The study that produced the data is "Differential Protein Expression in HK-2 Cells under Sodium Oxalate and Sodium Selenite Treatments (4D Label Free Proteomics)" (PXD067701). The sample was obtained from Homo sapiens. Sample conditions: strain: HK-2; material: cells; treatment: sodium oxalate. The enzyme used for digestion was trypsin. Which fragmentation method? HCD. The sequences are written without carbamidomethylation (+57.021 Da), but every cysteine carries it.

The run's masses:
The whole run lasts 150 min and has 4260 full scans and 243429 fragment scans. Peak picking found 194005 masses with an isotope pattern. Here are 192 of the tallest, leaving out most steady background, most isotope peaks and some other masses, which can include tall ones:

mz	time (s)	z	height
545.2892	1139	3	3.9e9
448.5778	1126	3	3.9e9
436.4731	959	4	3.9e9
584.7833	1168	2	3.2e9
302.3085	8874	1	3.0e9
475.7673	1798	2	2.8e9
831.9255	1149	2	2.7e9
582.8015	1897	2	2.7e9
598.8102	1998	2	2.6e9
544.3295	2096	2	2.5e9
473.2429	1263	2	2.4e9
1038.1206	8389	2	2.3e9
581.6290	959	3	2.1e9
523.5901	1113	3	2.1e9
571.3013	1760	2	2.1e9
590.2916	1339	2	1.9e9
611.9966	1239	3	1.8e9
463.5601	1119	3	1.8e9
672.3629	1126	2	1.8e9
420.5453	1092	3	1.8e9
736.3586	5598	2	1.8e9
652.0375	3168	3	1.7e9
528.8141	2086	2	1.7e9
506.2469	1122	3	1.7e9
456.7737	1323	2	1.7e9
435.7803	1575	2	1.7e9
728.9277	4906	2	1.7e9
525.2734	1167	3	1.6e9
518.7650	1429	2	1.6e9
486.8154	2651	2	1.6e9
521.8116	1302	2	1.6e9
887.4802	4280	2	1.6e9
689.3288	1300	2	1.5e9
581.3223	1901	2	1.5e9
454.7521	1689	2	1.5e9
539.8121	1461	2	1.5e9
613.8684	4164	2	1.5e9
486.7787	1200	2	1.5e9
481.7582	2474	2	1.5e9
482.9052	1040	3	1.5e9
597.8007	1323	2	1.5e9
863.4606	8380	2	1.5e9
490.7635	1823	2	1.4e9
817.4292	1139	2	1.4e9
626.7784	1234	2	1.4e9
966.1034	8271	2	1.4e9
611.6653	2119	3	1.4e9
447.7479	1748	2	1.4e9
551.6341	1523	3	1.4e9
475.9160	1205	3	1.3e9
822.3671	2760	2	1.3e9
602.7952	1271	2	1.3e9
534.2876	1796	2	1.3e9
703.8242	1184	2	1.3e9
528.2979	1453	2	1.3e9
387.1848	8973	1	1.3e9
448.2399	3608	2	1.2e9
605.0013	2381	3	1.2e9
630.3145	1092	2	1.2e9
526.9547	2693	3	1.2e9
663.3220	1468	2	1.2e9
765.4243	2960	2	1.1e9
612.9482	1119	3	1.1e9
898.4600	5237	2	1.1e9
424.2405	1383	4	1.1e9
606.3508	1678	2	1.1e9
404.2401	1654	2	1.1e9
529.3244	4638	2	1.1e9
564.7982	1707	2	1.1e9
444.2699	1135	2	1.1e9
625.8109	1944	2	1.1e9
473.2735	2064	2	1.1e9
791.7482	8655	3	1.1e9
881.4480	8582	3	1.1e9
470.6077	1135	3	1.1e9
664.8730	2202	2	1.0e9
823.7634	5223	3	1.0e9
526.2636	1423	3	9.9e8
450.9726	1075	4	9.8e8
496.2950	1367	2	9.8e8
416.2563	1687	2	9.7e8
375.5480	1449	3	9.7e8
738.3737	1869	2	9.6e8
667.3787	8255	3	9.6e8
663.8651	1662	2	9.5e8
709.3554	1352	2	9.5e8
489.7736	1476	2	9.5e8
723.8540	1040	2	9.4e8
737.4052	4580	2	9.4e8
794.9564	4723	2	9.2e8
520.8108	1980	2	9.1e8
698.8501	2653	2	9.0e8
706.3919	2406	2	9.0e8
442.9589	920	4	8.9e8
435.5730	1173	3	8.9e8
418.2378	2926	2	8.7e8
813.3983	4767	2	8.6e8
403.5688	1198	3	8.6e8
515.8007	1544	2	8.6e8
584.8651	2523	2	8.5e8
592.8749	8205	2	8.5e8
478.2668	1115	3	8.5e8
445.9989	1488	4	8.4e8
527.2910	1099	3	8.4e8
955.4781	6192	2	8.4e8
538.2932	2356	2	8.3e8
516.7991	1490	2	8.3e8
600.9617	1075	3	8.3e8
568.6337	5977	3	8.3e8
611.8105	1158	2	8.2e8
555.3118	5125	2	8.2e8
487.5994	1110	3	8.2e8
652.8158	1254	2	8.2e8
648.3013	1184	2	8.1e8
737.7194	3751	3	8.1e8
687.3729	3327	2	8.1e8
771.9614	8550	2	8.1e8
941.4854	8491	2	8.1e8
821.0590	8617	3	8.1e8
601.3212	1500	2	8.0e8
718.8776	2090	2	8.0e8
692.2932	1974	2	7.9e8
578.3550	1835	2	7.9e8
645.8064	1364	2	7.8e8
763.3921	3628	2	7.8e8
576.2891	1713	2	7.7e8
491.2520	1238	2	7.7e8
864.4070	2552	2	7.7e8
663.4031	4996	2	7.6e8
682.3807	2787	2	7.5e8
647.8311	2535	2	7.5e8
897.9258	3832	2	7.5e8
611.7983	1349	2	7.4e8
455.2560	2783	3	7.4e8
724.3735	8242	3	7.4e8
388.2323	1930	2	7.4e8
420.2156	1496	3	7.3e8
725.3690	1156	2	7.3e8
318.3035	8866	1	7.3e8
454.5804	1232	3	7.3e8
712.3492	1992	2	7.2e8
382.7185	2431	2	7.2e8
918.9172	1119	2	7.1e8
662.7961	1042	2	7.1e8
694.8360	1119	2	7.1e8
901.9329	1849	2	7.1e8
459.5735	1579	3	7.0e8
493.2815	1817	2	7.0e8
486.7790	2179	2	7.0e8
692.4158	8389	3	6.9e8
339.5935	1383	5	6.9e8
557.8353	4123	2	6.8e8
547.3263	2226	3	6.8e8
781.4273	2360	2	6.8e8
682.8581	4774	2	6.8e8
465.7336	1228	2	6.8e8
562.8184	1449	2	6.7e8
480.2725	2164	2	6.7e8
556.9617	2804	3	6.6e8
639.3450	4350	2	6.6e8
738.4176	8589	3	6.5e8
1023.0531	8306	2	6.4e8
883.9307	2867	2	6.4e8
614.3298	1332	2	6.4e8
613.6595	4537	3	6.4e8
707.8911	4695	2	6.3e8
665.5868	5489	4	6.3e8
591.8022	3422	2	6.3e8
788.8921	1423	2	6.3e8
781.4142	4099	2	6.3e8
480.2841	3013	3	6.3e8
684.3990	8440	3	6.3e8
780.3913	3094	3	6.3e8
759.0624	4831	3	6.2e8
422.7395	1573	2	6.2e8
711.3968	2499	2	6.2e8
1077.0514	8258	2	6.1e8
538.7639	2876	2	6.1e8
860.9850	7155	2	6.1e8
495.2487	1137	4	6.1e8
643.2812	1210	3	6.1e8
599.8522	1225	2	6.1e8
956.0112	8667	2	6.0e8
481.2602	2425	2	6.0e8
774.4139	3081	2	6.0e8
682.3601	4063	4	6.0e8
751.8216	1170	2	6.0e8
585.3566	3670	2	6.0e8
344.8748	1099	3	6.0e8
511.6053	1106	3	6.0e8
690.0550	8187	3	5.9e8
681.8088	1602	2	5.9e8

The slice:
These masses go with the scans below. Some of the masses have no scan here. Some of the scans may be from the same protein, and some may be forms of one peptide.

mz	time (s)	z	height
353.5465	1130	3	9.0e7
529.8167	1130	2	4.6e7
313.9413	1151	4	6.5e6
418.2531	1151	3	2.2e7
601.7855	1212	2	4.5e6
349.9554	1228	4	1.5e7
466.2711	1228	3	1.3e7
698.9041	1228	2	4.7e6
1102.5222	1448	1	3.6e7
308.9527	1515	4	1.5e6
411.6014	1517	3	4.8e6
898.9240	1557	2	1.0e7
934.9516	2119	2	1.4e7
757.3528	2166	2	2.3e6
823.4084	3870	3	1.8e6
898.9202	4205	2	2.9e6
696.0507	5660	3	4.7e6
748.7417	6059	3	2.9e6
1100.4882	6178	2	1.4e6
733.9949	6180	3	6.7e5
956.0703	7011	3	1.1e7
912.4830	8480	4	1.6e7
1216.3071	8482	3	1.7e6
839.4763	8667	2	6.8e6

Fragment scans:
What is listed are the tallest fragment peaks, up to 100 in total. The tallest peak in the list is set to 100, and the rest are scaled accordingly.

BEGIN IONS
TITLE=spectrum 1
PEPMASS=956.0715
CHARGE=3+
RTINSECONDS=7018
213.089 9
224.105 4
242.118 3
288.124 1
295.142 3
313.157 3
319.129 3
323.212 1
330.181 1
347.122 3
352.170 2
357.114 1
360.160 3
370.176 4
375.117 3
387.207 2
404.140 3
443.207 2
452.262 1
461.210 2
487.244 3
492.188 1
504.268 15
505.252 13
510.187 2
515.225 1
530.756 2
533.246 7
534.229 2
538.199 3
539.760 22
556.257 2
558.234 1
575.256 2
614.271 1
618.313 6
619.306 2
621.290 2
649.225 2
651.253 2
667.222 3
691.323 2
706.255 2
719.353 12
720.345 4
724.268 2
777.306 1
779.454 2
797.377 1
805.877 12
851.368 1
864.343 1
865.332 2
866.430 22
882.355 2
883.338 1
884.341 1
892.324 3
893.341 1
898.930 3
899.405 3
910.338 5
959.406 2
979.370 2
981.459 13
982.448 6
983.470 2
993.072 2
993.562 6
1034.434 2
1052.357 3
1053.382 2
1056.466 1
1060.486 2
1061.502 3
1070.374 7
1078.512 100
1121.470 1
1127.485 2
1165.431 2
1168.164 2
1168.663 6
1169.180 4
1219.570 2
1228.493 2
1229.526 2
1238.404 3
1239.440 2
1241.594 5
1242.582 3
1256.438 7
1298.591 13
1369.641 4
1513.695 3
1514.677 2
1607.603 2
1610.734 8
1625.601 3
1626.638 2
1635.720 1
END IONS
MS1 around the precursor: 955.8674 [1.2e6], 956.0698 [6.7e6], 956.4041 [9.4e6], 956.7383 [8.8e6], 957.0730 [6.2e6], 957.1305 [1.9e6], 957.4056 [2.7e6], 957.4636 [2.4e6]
Possible peptides: {"DGSDYEGWCWPGSAGYPDFTNPTMR": 0.99}
Protein: Neutral alpha-glucosidase AB (GANAB, Q14697)
Explained peaks: 213.09 PD internal, 224.11 PGS-H2O internal, 242.12 PGS internal, 295.14 TNP-H2O internal, 313.16 TNP internal, 347.12 a4+, 357.11 b4-H2O+, 360.16 PDF internal, 370.18 PGSAG internal, 375.12 b4+, 461.21 PDFT internal, 487.24 y4-NH3+, 504.27 y4+, 530.76 y9-H2O++, 533.25 PGSAGY internal, 539.76 y9++, 575.26 PDFTN internal, 618.31 y5+, 621.29 y10++, 649.23 b6-H2O+, 667.22 b6+, 719.35 y6+, 797.38 y15-NH3++, 805.88 y15++, 866.43 y7+, 892.32 b8-H2O+, 898.93 y16++, 910.34 b8+, 981.46 y8+, 1052.36 b9-H2O+, 1060.49 y9-H2O+, 1061.50 y9-NH3+, 1070.37 b9+, 1078.51 y9+, 1241.59 y10+, 1256.44 b10+, 1298.59 y11+, 1369.64 y12+, 1513.70 y14+, 1607.60 b15-H2O+, 1610.73 y15+, 1625.60 b15+

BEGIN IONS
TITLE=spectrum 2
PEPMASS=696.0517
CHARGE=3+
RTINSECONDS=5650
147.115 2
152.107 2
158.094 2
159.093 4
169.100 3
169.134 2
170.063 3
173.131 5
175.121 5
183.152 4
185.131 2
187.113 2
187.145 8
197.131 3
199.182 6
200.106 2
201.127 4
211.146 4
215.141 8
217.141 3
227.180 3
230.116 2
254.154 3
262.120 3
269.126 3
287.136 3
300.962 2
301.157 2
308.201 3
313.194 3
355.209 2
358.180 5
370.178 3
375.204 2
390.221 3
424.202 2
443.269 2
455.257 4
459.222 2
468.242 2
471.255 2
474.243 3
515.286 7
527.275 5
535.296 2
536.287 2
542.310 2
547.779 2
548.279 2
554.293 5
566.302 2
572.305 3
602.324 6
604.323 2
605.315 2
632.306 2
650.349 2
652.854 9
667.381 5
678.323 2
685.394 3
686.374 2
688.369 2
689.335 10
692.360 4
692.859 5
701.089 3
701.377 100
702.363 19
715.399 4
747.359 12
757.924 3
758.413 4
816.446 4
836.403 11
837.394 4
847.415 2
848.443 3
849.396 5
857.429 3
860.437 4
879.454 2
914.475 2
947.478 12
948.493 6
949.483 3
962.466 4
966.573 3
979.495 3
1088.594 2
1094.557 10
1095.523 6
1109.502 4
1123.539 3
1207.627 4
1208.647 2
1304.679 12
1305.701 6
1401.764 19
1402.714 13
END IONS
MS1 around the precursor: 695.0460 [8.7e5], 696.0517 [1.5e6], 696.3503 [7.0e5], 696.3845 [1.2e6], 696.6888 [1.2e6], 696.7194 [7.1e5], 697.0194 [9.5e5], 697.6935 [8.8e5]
Possible peptides: {"LTGTQALPPLFSLGYHQSR": 0.99}
Protein: Neutral alpha-glucosidase AB (GANAB, Q14697)
Explained peaks: 158.09 y1-NH3+, 173.13 SL-CO internal, 175.12 y1+, 183.15 LP-CO internal, 185.13 AL internal, 187.15 a2+, 197.13 b2-H2O+, 200.11 QA internal, 201.13 SL internal, 211.15 LP internal, 215.14 b2+, 230.12 TQ internal, 254.15 b3-H2O+, 269.13 GTQ-H2O internal, 287.14 GTQ internal, 308.20 LPP internal, 474.24 y8++, 527.28 y4+, 547.78 y9++, 548.28 y9++ iso1, 554.29 b6-H2O+, 572.31 b6+, 604.32 y10++, 652.85 y11++, 667.38 b7-H2O+, 685.39 b7+, 692.36 y12-H2O++, 692.86 y12-NH3++, 701.38 y12++, 747.36 y6+, 757.92 y13++, 848.44 y15-H2O++, 860.44 y7+, 947.48 y8+, 1094.56 y9+, 1207.63 y10+, 1304.68 y11+, 1401.76 y12+

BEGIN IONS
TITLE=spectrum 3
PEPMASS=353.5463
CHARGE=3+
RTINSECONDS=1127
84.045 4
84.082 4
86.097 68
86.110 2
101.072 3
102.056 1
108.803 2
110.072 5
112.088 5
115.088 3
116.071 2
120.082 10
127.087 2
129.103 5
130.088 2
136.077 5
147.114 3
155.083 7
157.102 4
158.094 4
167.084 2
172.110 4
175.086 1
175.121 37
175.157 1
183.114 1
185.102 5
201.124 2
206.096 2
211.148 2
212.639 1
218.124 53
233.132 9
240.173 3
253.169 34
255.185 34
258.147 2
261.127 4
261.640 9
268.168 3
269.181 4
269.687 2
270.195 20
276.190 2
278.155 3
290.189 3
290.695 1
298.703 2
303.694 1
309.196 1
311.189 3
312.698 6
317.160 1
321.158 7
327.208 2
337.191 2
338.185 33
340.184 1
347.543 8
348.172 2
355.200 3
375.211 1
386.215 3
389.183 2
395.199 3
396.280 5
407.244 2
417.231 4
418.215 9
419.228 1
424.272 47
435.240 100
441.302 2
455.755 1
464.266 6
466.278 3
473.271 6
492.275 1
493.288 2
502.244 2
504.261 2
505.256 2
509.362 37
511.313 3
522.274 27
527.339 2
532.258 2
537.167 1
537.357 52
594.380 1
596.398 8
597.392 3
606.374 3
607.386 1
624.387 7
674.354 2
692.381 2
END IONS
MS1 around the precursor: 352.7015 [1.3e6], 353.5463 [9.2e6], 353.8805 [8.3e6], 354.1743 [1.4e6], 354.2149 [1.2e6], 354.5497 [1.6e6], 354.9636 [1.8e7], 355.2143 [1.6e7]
Possible peptides: {"IRPGLSPYR": 0.99}
Protein: Neutral alpha-glucosidase AB (GANAB, Q14697)
Explained peaks: 86.10 Imm-L/I, 112.09 Imm-R-NH3, 127.09 b2-NH3++, 136.08 Imm-Y, 155.08 PG internal, 158.09 y1-NH3+, 175.12 y1+, 183.11 LS-H2O internal, 201.12 LS internal, 212.64 b4++, 218.12 y3++, 233.13 PY-CO internal, 253.17 b2-NH3+, 258.15 GLS internal, 261.13 PY internal, 261.64 y4++, 268.17 PGL internal, 269.18 b5++, 270.20 b2+, 303.69 b6-H2O++, 312.70 b6++, 321.16 y2-NH3+, 338.19 y2+, 347.54 precursor-H2O+++, 355.20 PGLS internal, 386.22 y7-H2O++, 407.24 b4-NH3+, 417.23 y3-H2O+, 418.22 y3-NH3+, 424.27 b4+, 435.24 y3+, 464.27 y8-H2O++, 473.27 y8++, 504.26 y4-H2O+, 509.36 a5+, 522.27 y4+, 537.36 b5+, 596.40 a6+, 606.37 b6-H2O+, 624.39 b6+, 692.38 y6+

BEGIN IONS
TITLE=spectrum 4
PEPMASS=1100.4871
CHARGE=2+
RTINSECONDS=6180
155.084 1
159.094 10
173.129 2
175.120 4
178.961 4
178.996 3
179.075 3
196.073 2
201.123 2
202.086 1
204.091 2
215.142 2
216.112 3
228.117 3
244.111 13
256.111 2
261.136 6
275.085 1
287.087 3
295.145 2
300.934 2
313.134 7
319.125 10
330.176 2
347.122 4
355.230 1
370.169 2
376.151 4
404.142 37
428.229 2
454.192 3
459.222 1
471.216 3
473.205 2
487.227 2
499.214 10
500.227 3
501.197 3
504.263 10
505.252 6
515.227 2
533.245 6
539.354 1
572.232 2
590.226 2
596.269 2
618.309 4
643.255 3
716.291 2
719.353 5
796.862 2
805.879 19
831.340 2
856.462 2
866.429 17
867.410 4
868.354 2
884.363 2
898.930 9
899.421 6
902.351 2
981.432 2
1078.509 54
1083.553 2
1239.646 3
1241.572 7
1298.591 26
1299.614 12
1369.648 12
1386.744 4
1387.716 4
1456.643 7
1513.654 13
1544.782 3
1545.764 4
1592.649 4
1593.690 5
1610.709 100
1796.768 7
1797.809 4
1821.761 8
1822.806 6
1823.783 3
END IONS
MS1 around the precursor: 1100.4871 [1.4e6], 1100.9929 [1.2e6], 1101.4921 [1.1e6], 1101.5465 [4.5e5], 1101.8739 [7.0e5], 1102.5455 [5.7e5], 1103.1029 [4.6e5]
Against scan 1, this peptide measures about 666.23 Da lighter. Shared peaks include scan 1's y7+, y9+, y10+, y11+, y12+, y15+, y15++ and y16++. Moved by the same mass: that scan's b8+ to 244.11 (b2+ here), b9+ to 404.14 (b3+ here).
Possible peptides: {"GWCWPGSAGYPDFTNPTMR": 0.99}
Protein: Neutral alpha-glucosidase AB (GANAB, Q14697)
Explained peaks: 155.08 PG internal, 159.09 Imm-W, 175.12 y1+, 216.11 a2+, 244.11 b2+, 319.13 WC-CO internal, 347.12 WC internal, 376.15 a3+, 404.14 b3+, 487.23 y4-NH3+, 501.20 CWPG internal, 504.26 y4+, 590.23 b4+, 618.31 y5+, 719.35 y6+, 796.86 y15-H2O++, 805.88 y15++, 831.34 b7+, 866.43 y7+, 884.36 b8-H2O+, 898.93 y16++, 902.35 b8+, 981.43 y8+, 1078.51 y9+, 1241.57 y10+, 1298.59 y11+, 1369.65 y12+, 1456.64 y13+, 1513.65 y14+, 1593.69 y15-NH3+, 1610.71 y15+

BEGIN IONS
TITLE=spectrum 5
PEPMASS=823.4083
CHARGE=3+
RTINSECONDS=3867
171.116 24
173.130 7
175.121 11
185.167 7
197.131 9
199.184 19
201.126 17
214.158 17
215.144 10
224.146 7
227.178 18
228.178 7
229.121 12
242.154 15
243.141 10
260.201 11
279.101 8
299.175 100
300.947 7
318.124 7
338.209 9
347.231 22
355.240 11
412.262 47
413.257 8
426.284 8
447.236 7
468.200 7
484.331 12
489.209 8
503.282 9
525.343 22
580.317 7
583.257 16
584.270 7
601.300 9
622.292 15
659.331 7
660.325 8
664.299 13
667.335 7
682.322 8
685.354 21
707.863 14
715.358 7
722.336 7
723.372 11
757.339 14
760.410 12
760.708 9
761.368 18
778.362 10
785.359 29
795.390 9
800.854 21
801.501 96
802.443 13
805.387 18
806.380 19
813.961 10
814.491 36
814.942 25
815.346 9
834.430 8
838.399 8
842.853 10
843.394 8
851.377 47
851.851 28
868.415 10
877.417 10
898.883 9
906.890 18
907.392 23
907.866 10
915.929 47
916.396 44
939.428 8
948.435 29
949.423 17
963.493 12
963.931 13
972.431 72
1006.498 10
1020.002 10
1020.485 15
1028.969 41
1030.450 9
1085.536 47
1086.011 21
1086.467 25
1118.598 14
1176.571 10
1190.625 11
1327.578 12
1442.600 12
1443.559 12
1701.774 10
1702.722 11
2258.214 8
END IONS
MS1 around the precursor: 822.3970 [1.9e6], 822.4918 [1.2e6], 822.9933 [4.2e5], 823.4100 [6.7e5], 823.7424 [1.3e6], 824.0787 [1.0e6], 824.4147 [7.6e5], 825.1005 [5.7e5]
Possible peptides: {"AVQLLLETSADNQHYYCDSLK": 0.99}
Protein: WD repeat-containing protein 11 (WDR11, Q9BZH6)
Explained peaks: 171.12 b2+, 260.20 y2+, 299.18 b3+, 347.23 y3+, 355.24 QLL internal, 412.26 b4+, 525.34 b5+, 622.29 y5+, 664.30 y10++, 757.34 y12++, 785.36 y6+, 800.85 y13++, 842.85 y14-NH3++, 851.38 y14++, 906.89 y15-H2O++, 907.39 y15-NH3++, 948.44 y7+, 963.93 y16-NH3++, 972.43 y16++, 1020.49 y17-NH3++, 1028.97 y17++, 1085.54 y18++, 1327.58 y10+, 1442.60 y11+

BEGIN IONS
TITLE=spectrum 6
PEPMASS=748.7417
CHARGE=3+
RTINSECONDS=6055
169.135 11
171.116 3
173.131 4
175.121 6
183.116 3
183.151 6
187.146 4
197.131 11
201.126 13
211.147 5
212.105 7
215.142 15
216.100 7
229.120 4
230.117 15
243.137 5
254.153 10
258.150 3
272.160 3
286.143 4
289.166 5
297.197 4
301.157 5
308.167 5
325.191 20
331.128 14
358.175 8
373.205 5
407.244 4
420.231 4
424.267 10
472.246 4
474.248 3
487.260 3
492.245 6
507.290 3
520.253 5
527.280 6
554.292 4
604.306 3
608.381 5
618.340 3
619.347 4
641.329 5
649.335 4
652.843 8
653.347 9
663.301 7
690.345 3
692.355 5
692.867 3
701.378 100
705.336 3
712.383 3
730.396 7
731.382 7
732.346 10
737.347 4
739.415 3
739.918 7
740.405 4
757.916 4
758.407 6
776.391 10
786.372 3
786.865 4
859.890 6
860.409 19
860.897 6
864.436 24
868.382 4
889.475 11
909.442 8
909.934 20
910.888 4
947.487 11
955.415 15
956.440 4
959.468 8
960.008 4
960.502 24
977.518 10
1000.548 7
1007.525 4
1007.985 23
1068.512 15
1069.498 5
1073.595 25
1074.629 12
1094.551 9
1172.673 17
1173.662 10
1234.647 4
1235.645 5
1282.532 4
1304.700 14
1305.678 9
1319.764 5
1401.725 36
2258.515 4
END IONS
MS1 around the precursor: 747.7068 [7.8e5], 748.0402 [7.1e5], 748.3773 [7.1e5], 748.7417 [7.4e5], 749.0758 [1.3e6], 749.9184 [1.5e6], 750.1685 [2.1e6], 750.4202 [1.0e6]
Compared with scan 2, this peptide measures about 158.07 Da heavier. Shared peaks include that scan's y4+, y8+, y8++, y9+, y11+, y11++, y12++ and y13++. Moved by the same mass: that scan's b2+ to 373.21 (b4+ here).
Possible peptides: {"ASLTGTQALPPLFSLGYHQSR": 0.99}
Protein: Neutral alpha-glucosidase AB (GANAB, Q14697)
Explained peaks: 175.12 y1+, 254.15 b3-H2O+, 258.15 SLG internal, 272.16 b3+, 358.18 GTQA internal, 373.21 b4+, 474.25 y8++, 527.28 y4+, 604.31 y10++, 641.33 b7-H2O+, 652.84 y11++, 653.35 y11++ iso1, 690.35 y5+, 692.36 y12-H2O++, 692.87 y12-NH3++, 701.38 y12++, 712.38 b8-H2O+, 757.92 y13++, 947.49 y8+, 1094.55 y9+, 1304.70 y11+, 1401.73 y12+

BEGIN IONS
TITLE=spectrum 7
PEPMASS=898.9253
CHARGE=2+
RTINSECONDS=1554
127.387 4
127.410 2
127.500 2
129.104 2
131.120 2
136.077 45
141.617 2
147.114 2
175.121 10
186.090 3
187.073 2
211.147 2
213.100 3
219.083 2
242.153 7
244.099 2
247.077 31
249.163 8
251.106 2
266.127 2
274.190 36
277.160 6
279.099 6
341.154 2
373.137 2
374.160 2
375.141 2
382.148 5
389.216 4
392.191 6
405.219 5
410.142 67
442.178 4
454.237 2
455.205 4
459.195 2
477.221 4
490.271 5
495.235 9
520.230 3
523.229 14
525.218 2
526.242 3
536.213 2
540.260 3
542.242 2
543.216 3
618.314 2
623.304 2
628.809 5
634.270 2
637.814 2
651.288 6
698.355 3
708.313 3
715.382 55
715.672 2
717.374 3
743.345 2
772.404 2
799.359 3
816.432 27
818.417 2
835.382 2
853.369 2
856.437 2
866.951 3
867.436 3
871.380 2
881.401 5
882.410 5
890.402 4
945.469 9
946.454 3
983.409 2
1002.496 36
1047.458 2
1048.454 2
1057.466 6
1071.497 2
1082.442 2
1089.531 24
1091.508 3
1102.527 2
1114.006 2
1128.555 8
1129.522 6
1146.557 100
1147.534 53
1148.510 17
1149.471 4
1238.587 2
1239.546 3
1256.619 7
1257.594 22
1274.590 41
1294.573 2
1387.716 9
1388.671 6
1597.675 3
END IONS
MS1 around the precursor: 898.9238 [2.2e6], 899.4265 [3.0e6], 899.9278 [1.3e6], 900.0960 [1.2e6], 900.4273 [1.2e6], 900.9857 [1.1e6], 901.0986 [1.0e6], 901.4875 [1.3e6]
Possible peptides: {"MDYLQGSGETPQTDVR": 0.99}
Protein: Neutral alpha-glucosidase AB (GANAB, Q14697)
Explained peaks: 136.08 Imm-Y, 175.12 y1+, 186.09 QG internal, 187.07 GE internal, 219.08 a2+, 242.15 LQ internal, 247.08 b2+, 249.16 YL-CO internal, 251.11 DY-CO internal, 274.19 y2+, 277.16 YL internal, 279.10 DY internal, 382.15 a3+, 389.22 y3+, 405.22 YLQ internal, 410.14 b3+, 490.27 y4+, 495.24 a4+, 523.23 b4+, 628.81 y12-H2O++, 634.27 b5-NH3+, 637.81 y12++, 651.29 b5+, 698.36 y6-NH3+, 708.31 b6+, 715.38 y6+, 816.43 y7+, 890.40 precursor-NH3++, 945.47 y8+, 1002.50 y9+, 1082.44 b10+, 1089.53 y10+, 1128.56 y11-H2O+, 1129.52 y11-NH3+, 1146.56 y11+, 1256.62 y12-H2O+, 1257.59 y12-NH3+, 1387.72 y13+

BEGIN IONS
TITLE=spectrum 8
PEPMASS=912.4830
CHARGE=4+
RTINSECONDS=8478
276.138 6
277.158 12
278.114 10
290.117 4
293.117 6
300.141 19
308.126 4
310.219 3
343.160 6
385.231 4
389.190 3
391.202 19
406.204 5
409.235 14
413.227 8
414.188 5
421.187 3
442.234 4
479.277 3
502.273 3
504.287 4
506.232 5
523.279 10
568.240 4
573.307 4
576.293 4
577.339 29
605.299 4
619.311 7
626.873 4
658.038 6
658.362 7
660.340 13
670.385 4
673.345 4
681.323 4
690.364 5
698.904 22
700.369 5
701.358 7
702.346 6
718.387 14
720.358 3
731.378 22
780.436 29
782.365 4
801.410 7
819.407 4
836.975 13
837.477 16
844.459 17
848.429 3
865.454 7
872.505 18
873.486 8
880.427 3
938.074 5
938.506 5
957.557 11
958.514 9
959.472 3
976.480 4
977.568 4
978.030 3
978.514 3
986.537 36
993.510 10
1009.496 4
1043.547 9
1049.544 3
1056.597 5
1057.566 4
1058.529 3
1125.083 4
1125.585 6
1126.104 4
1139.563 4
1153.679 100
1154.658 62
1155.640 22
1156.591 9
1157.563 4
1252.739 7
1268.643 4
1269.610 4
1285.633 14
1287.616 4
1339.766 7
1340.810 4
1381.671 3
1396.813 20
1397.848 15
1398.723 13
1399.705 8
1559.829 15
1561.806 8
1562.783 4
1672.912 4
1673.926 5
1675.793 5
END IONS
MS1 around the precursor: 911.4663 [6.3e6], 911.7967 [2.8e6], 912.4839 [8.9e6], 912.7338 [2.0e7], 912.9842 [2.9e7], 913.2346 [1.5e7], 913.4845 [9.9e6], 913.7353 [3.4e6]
Possible peptides: {"LYNLDVFQYELYNPMALYGSVPVLLAHNPHR": 0.99}
Protein: Neutral alpha-glucosidase AB (GANAB, Q14697)
Explained peaks: 276.14 FQ internal, 277.16 b2+, 278.11 YN internal, 290.12 YGS-H2O internal, 293.12 YE internal, 300.14 PMA internal, 308.13 YGS internal, 385.23 y10+++, 391.20 b3+, 406.20 YEL internal, 409.24 y3+, 413.23 PMAL internal, 414.19 NPMA internal, 442.23 NLDV internal, 479.28 y8++, 504.29 b4+, 506.23 YNLD internal, 523.28 y4+, 576.29 PMALY internal, 577.34 y10++, 619.31 b5+, 626.87 y11++, 658.04 y18+++, 660.34 y5+, 670.39 y12++, 698.90 y13++, 700.37 b6-H2O+, 701.36 b6-NH3+, 718.39 b6+, 731.38 y6+, 780.44 y14++, 836.98 y15++, 837.48 y15++ iso1, 844.46 y7+, 848.43 b7-NH3+, 865.45 b7+, 872.51 y16++, 957.56 y8+, 976.48 b8-NH3+, 978.03 y18-NH3++, 986.54 y18++, 993.51 b8+, 1043.55 y19++, 1056.60 y9+, 1125.08 y20++, 1125.59 y20++ iso1, 1139.56 b9-NH3+, 1153.68 y10+, 1156.59 b9+, 1252.74 y11+, 1285.63 b10+, 1339.77 y12+, 1381.67 b11-NH3+, 1396.81 y13+, 1398.72 b11+, 1559.83 y14+, 1562.78 b27++, 1672.91 y15+, 1673.93 y15+ iso1, 1675.79 b13+

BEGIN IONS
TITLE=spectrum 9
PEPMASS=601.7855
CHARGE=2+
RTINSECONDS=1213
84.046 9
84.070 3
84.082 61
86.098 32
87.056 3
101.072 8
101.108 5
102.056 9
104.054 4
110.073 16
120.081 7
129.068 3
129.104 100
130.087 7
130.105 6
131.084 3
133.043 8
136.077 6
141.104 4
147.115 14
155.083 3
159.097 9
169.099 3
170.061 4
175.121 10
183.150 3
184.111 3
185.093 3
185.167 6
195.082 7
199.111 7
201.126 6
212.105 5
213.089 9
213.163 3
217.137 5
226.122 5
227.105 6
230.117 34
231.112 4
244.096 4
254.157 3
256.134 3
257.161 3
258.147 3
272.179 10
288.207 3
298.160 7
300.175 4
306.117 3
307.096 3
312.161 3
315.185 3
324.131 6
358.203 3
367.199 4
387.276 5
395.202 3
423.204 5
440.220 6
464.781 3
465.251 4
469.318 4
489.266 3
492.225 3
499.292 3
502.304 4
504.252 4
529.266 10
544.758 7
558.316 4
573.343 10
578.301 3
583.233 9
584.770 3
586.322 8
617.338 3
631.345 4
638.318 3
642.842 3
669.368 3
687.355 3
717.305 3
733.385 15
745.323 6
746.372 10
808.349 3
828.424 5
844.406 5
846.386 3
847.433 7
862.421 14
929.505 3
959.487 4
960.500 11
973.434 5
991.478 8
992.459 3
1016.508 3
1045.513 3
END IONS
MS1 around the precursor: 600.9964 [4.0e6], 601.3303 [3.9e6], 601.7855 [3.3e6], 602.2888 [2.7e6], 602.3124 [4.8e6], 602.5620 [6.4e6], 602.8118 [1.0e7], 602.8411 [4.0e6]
Possible peptides: {"NPEECADVLR": 0.90}
Protein: WD repeat-containing protein 11 (WDR11, Q9BZH6)
Explained peaks: 84.05 Imm-E-H2O, 86.10 Imm-L/I, 87.06 a1+, 102.06 Imm-E, 133.04 Imm-C(cam), 175.12 y1+, 184.11 a2+, 212.11 b2+, 288.21 y2+, 387.28 y3+, 423.20 y7-NH3++, 502.30 y4+, 544.76 y9++, 573.34 y5+, 844.41 y7-H2O+, 862.42 y7+

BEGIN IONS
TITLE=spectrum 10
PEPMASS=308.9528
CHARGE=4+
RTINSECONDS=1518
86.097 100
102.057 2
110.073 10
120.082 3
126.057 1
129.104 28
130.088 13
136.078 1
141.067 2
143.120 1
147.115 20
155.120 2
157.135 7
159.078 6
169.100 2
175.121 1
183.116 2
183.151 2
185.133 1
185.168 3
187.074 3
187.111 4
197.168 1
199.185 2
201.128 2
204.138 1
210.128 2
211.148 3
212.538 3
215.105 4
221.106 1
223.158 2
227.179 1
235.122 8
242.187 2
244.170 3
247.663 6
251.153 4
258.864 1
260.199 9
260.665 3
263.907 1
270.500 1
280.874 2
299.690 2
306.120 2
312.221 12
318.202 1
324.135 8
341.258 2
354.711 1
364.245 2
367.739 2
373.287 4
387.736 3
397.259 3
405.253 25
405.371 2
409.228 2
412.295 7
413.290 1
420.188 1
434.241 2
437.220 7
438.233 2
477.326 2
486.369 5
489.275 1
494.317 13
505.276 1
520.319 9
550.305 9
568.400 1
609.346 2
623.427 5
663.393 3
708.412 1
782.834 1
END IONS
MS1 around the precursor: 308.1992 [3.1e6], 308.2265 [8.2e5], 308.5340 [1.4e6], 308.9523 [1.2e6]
Possible peptides: {"KLVAIVDPHIK": 0.99}
Protein: Neutral alpha-glucosidase AB (GANAB, Q14697)
Explained peaks: 86.10 Imm-L/I, 110.07 Imm-H, 129.10 y1-H2O+, 130.09 y1-NH3+, 147.12 y1+, 187.11 VD-CO internal, 215.11 VD internal, 223.16 HI-CO internal, 235.12 PH internal, 242.19 b2+, 247.66 y4++, 251.15 HI internal, 260.20 y2+, 341.26 b3+, 354.71 y6++, 397.26 y3+, 412.30 b4+, 494.32 y4+, 609.35 y5+, 708.41 y6+

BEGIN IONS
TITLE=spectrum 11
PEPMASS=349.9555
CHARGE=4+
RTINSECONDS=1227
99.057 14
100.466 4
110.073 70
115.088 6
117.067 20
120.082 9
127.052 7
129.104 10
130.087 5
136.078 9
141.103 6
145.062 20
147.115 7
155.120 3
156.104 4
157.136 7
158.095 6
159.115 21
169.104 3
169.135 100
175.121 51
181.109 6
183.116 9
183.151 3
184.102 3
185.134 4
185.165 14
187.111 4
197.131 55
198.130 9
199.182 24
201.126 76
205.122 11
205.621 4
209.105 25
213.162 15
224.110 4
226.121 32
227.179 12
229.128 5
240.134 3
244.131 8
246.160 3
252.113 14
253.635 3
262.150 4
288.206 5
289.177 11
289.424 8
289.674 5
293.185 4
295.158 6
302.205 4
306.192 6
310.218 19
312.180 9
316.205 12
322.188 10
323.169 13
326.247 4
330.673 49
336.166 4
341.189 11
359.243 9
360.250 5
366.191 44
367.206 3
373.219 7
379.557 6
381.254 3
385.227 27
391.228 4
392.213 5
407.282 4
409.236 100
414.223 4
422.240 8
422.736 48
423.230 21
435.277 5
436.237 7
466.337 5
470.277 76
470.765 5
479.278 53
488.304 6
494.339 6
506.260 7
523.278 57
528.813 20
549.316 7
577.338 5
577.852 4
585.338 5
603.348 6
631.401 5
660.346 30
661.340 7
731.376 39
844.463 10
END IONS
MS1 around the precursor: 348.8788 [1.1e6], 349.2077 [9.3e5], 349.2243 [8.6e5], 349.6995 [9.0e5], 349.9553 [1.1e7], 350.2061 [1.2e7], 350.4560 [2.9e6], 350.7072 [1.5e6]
Compared with scan 8, this peptide measures about 2250.11 Da lighter. Shared peaks include that scan's y3+, y4+, y5+, y6+, y7+, y8++, y10++ and y10+++.
Possible peptides: {"GSVPVLLAHNPHR": 0.99}
Protein: Neutral alpha-glucosidase AB (GANAB, Q14697)
Explained peaks: 110.07 Imm-H, 117.07 a2+, 127.05 b2-H2O+, 145.06 b2+, 158.10 y1-NH3+, 159.12 SV-CO internal, 169.14 VP-CO internal, 175.12 y1+, 181.11 AH-CO internal, 185.17 VL-CO internal, 187.11 SV internal, 197.13 VP internal, 199.18 LL-CO internal, 205.12 y3++, 209.11 AH internal, 213.16 VL internal, 226.12 b3-H2O+, 227.18 LL internal, 244.13 b3+, 252.11 HN internal, 295.16 y2-NH3+, 310.22 PVL internal, 312.18 y2+, 326.25 VLL internal, 330.67 y5++, 341.19 b4+, 366.19 y6++, 385.23 y10+++, 392.21 y3-NH3+, 409.24 y3+, 414.22 y7-NH3++, 422.24 b5-H2O+, 422.74 y7++, 435.28 LLAH internal, 436.24 LAHN internal, 470.77 y8-NH3++, 479.28 y8++, 494.34 PVLLA internal, 523.28 y4+, 528.81 y9++, 577.34 y10++, 631.40 PVLLAH internal, 660.35 y5+, 731.38 y6+, 844.46 y7+

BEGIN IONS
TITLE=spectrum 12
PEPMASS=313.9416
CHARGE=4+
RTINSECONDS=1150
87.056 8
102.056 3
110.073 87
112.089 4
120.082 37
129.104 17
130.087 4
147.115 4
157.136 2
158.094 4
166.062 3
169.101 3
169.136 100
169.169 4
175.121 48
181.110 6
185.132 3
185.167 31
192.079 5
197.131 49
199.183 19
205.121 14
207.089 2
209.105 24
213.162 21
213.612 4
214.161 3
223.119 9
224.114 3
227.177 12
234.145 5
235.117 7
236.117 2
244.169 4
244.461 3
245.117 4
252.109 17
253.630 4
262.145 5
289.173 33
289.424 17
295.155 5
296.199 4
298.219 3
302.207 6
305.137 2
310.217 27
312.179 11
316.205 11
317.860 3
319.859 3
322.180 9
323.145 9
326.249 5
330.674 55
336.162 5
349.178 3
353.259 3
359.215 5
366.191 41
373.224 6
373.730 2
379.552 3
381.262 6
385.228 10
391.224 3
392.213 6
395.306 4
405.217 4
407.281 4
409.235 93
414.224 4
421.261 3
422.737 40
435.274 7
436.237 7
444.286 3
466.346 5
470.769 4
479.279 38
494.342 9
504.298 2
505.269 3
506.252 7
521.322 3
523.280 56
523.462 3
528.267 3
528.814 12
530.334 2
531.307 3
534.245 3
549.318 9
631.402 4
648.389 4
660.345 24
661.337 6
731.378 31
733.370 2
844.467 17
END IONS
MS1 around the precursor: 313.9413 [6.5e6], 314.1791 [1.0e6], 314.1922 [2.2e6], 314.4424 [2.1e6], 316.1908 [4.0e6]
Against scan 11, this peptide measures about 144.06 Da lighter. Recurring here: that scan's y5++, y6+, y6++, y7+, y7++, y8++, y9++ and y10+++. Shifted by that mass: that scan's b4+ to 197.13 (b2+ here).
Possible peptides: {"VPVLLAHNPHR": 0.99}
Protein: Neutral alpha-glucosidase AB (GANAB, Q14697)
Explained peaks: 87.06 Imm-N, 110.07 Imm-H, 112.09 Imm-R-NH3, 157.14 LA-CO internal, 158.09 y1-NH3+, 169.14 a2+, 175.12 y1+, 181.11 AH-CO internal, 185.13 LA internal, 185.17 VL-CO internal, 197.13 b2+, 199.18 LL-CO internal, 205.12 y3++, 209.11 AH internal, 213.16 VL internal, 227.18 LL internal, 244.46 y6+++, 253.63 y4-NH3++, 262.15 y4++, 289.17 y10++++, 289.42 y10++++ iso1, 295.16 y2-NH3+, 296.20 b3+, 298.22 LLA internal, 310.22 PVL internal, 312.18 y2+, 319.86 y8+++, 326.25 VLL internal, 330.67 y5++, 366.19 y6++, 385.23 y10+++, 391.22 y3-H2O+, 392.21 y3-NH3+, 409.24 y3+, 414.22 y7-NH3++, 422.74 y7++, 435.27 LLAH internal, 436.24 LAHN internal, 470.77 y8-NH3++, 479.28 y8++, 494.34 PVLLA internal, 505.27 y4-H2O+, 506.25 y4-NH3+, 523.28 y4+, 528.81 y9++, 531.31 b10-NH3++, 631.40 PVLLAH internal, 660.35 y5+, 731.38 y6+, 844.47 y7+

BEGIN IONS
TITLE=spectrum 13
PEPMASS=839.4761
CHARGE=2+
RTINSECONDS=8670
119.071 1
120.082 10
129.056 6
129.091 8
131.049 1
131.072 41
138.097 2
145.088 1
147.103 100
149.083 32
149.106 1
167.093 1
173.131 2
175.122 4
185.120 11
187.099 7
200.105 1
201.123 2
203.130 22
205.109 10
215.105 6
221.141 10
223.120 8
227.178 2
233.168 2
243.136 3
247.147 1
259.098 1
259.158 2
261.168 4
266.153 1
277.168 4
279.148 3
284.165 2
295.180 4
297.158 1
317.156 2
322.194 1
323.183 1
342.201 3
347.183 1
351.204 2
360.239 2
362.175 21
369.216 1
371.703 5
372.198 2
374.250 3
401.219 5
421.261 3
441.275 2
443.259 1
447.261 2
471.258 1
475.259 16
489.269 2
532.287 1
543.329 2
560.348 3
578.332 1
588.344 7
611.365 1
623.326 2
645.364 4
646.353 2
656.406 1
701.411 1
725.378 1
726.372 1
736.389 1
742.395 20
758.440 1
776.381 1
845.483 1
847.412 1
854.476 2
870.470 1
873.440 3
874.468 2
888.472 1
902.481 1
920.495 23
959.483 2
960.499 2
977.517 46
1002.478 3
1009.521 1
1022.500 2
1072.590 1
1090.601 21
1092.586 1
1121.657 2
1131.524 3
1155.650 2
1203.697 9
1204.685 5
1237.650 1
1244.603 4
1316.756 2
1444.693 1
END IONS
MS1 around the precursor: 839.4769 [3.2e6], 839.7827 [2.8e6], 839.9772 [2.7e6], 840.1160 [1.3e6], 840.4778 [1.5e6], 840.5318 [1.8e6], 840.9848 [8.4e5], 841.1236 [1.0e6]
Possible peptides: {"DVFLLLGPSISDVFR": 0.99}
Protein: Neutral alpha-glucosidase AB (GANAB, Q14697)
Explained peaks: 120.08 Imm-F, 175.12 y1+, 215.11 b2+, 322.19 y2+, 362.18 b3+, 374.25 FLL internal, 421.26 y3+, 475.26 b4+, 489.27 y9++, 560.35 a5+, 588.34 b5+, 623.33 y5+, 758.44 b7+, 902.48 y8-H2O+, 920.50 y8+, 960.50 y9-NH3+, 977.52 y9+, 1072.59 y10-H2O+, 1090.60 y10+, 1203.70 y11+, 1316.76 y12+

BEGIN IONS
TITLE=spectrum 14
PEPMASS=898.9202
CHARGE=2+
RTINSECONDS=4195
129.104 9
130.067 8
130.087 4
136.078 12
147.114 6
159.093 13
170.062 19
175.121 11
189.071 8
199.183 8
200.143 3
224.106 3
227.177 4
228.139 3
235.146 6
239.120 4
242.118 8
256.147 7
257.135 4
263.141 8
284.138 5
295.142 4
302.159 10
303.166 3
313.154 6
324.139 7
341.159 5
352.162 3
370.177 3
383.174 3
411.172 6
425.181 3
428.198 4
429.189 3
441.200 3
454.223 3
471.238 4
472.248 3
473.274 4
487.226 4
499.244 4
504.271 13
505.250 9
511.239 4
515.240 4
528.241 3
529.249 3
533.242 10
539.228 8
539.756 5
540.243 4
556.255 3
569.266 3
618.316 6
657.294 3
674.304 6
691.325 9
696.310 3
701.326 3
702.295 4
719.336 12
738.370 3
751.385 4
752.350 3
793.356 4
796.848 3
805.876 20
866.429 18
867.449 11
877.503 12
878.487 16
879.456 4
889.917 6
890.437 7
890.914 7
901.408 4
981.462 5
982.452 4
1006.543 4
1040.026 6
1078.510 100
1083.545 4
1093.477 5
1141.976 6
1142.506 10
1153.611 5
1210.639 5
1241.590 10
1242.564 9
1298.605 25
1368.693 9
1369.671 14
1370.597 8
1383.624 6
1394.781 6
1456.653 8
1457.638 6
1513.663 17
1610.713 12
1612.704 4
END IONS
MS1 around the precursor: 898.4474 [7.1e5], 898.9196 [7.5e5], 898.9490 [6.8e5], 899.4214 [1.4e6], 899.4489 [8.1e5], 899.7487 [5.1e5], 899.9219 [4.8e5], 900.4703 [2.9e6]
Relative to scan 4, the neutral mass is about 403.13 Da lighter. Recurring here: scan 4's y7+, y9+, y10+, y11+, y13+, y14+, y15+ and y15++. Moved by the same mass: that scan's b7+ to 428.20 (b4+ here).
Possible peptides: {"WPGSAGYPDFTNPTMR": 0.99}
Protein: Neutral alpha-glucosidase AB (GANAB, Q14697)
Explained peaks: 136.08 Imm-Y, 159.09 Imm-W, 175.12 y1+, 256.15 a2+, 284.14 b2+, 295.14 TNP-H2O internal, 313.15 TNP internal, 341.16 b3+, 370.18 PGSAG internal, 428.20 b4+, 471.24 a5+, 487.23 y4-NH3+, 499.24 b5+, 504.27 y4+, 533.24 PGSAGY internal, 539.76 y9++, 556.26 b6+, 618.32 y5+, 701.33 y6-H2O+, 796.85 y15-H2O++, 805.88 y15++, 866.43 y7+, 889.92 precursor-H2O++, 981.46 y8+, 1078.51 y9+, 1241.59 y10+, 1298.61 y11+, 1456.65 y13+, 1513.66 y14+, 1610.71 y15+

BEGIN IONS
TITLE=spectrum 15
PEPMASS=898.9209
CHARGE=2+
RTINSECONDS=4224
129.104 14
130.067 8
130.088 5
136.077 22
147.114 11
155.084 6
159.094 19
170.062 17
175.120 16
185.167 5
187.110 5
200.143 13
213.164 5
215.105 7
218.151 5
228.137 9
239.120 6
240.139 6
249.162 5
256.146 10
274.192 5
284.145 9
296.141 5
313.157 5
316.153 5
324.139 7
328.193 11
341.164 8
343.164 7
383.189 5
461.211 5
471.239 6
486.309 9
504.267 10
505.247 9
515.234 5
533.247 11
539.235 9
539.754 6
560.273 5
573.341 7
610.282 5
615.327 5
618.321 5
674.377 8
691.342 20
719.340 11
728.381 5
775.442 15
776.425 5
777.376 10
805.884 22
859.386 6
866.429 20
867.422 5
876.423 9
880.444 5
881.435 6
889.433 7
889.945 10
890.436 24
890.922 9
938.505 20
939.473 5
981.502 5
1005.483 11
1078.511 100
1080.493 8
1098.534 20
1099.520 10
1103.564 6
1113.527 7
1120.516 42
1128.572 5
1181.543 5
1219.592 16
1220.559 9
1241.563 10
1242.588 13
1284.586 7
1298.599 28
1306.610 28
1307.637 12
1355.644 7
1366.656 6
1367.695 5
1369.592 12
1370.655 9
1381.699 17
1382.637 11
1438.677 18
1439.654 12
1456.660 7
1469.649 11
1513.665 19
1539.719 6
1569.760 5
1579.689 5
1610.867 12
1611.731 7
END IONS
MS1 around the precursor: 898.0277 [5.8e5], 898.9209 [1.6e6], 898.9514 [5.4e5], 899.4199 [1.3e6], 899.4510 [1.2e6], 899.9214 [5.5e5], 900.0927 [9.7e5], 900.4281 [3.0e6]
Same precursor as scan 14 and at about the same time. Recurring here: that scan's y7+, y9+, y9++, y10+, y11+, y13+, y14+ and y15++.
Possible peptides: {"WPGSAGYPDFTNPTMR": 0.99}
Protein: Neutral alpha-glucosidase AB (GANAB, Q14697)
Explained peaks: 136.08 Imm-Y, 159.09 Imm-W, 175.12 y1+, 256.15 a2+, 284.15 b2+, 341.16 b3+, 461.21 PDFT internal, 504.27 y4+, 539.75 y9++, 618.32 y5+, 719.34 y6+, 805.88 y15++, 866.43 y7+, 1078.51 y9+, 1241.56 y10+, 1298.60 y11+, 1438.68 y13-H2O+, 1439.65 y13-NH3+, 1456.66 y13+, 1513.67 y14+

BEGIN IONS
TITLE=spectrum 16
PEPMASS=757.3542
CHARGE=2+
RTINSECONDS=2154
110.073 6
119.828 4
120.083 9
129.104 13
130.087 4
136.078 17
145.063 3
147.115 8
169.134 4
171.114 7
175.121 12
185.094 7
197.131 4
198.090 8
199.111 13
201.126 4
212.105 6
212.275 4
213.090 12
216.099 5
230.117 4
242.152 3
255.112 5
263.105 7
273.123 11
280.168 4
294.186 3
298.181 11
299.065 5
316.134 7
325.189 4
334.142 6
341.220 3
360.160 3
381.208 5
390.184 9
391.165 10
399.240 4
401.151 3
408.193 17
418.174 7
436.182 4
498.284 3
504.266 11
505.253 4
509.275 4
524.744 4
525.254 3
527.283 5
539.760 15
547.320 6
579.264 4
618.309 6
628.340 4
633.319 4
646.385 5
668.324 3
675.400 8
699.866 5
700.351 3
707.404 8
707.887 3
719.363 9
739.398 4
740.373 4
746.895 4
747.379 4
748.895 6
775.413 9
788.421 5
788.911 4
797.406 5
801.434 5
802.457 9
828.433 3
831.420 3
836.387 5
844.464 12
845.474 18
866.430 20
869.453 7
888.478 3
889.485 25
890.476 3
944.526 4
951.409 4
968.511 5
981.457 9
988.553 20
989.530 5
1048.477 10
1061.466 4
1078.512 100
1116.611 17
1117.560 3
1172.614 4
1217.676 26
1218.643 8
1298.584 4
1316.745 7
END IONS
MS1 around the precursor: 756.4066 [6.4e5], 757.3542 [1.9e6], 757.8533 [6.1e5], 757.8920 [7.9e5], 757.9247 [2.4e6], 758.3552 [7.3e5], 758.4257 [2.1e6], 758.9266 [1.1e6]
Relative to scan 14, this peptide measures about 283.13 Da lighter. Recurring here: scan 14's y1+, y4+, y5+, y7+, y8+, y9+ and y9++. Shifted by that mass: scan 14's b4+ to 145.06 (b2+ here), b6+ to 273.12 (b4+ here).
Possible peptides: {"GSAGYPDFTNPTMR": 0.99}
Protein: Neutral alpha-glucosidase AB (GANAB, Q14697)
Explained peaks: 120.08 Imm-F, 136.08 Imm-Y, 145.06 b2+, 175.12 y1+, 198.09 b3-H2O+, 216.10 b3+, 255.11 b4-H2O+, 273.12 b4+, 360.16 PDF internal, 390.18 y3-NH3+, 408.19 a5+, 418.17 b5-H2O+, 436.18 b5+, 504.27 y4+, 539.76 y9++, 618.31 y5+, 719.36 y6+, 866.43 y7+, 981.46 y8+, 1078.51 y9+

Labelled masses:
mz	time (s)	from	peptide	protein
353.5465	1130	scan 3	IRPGLSPYR	GANAB
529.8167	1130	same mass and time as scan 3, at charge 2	IRPGLSPYR	GANAB
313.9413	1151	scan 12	VPVLLAHNPHR	GANAB
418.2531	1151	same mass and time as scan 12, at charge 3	VPVLLAHNPHR	GANAB
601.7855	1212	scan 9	NPEECADVLR	WDR11
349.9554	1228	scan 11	GSVPVLLAHNPHR	GANAB
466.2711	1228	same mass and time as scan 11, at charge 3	GSVPVLLAHNPHR	GANAB
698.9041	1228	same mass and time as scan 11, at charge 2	GSVPVLLAHNPHR	GANAB
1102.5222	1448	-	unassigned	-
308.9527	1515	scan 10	KLVAIVDPHIK	GANAB
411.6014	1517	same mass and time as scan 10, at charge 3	KLVAIVDPHIK	GANAB
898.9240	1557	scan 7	MDYLQGSGETPQTDVR	GANAB
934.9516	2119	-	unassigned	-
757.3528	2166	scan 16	GSAGYPDFTNPTMR	GANAB
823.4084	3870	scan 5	AVQLLLETSADNQHYYCDSLK	WDR11
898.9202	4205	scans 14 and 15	WPGSAGYPDFTNPTMR	GANAB
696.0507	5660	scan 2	LTGTQALPPLFSLGYHQSR	GANAB
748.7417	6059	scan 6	ASLTGTQALPPLFSLGYHQSR	GANAB
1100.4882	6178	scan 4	GWCWPGSAGYPDFTNPTMR	GANAB
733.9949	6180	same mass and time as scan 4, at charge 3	GWCWPGSAGYPDFTNPTMR	GANAB
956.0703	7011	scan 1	DGSDYEGWCWPGSAGYPDFTNPTMR	GANAB
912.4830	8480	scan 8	LYNLDVFQYELYNPMALYGSVPVLLAHNPHR	GANAB
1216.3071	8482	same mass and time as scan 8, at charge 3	LYNLDVFQYELYNPMALYGSVPVLLAHNPHR	GANAB
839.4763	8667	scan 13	DVFLLLGPSISDVFR	GANAB

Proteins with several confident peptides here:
- Scans 1, 2, 3, 4, 6, 7, 8, 10, 11, 12, 13, 14, 15 and 16: 13 peptides of Neutral alpha-glucosidase AB (GANAB, Q14697). These scans cover residues 53-61, 279-309, 339-354, 363-377, 380-400, 462-472 and 494-518 of its 944 residues.
- Scans 5 and 9: 2 peptides of WD repeat-containing protein 11 (WDR11, Q9BZH6). These scans cover residues 1013-1033 and 1101-1110 of its 1224 residues.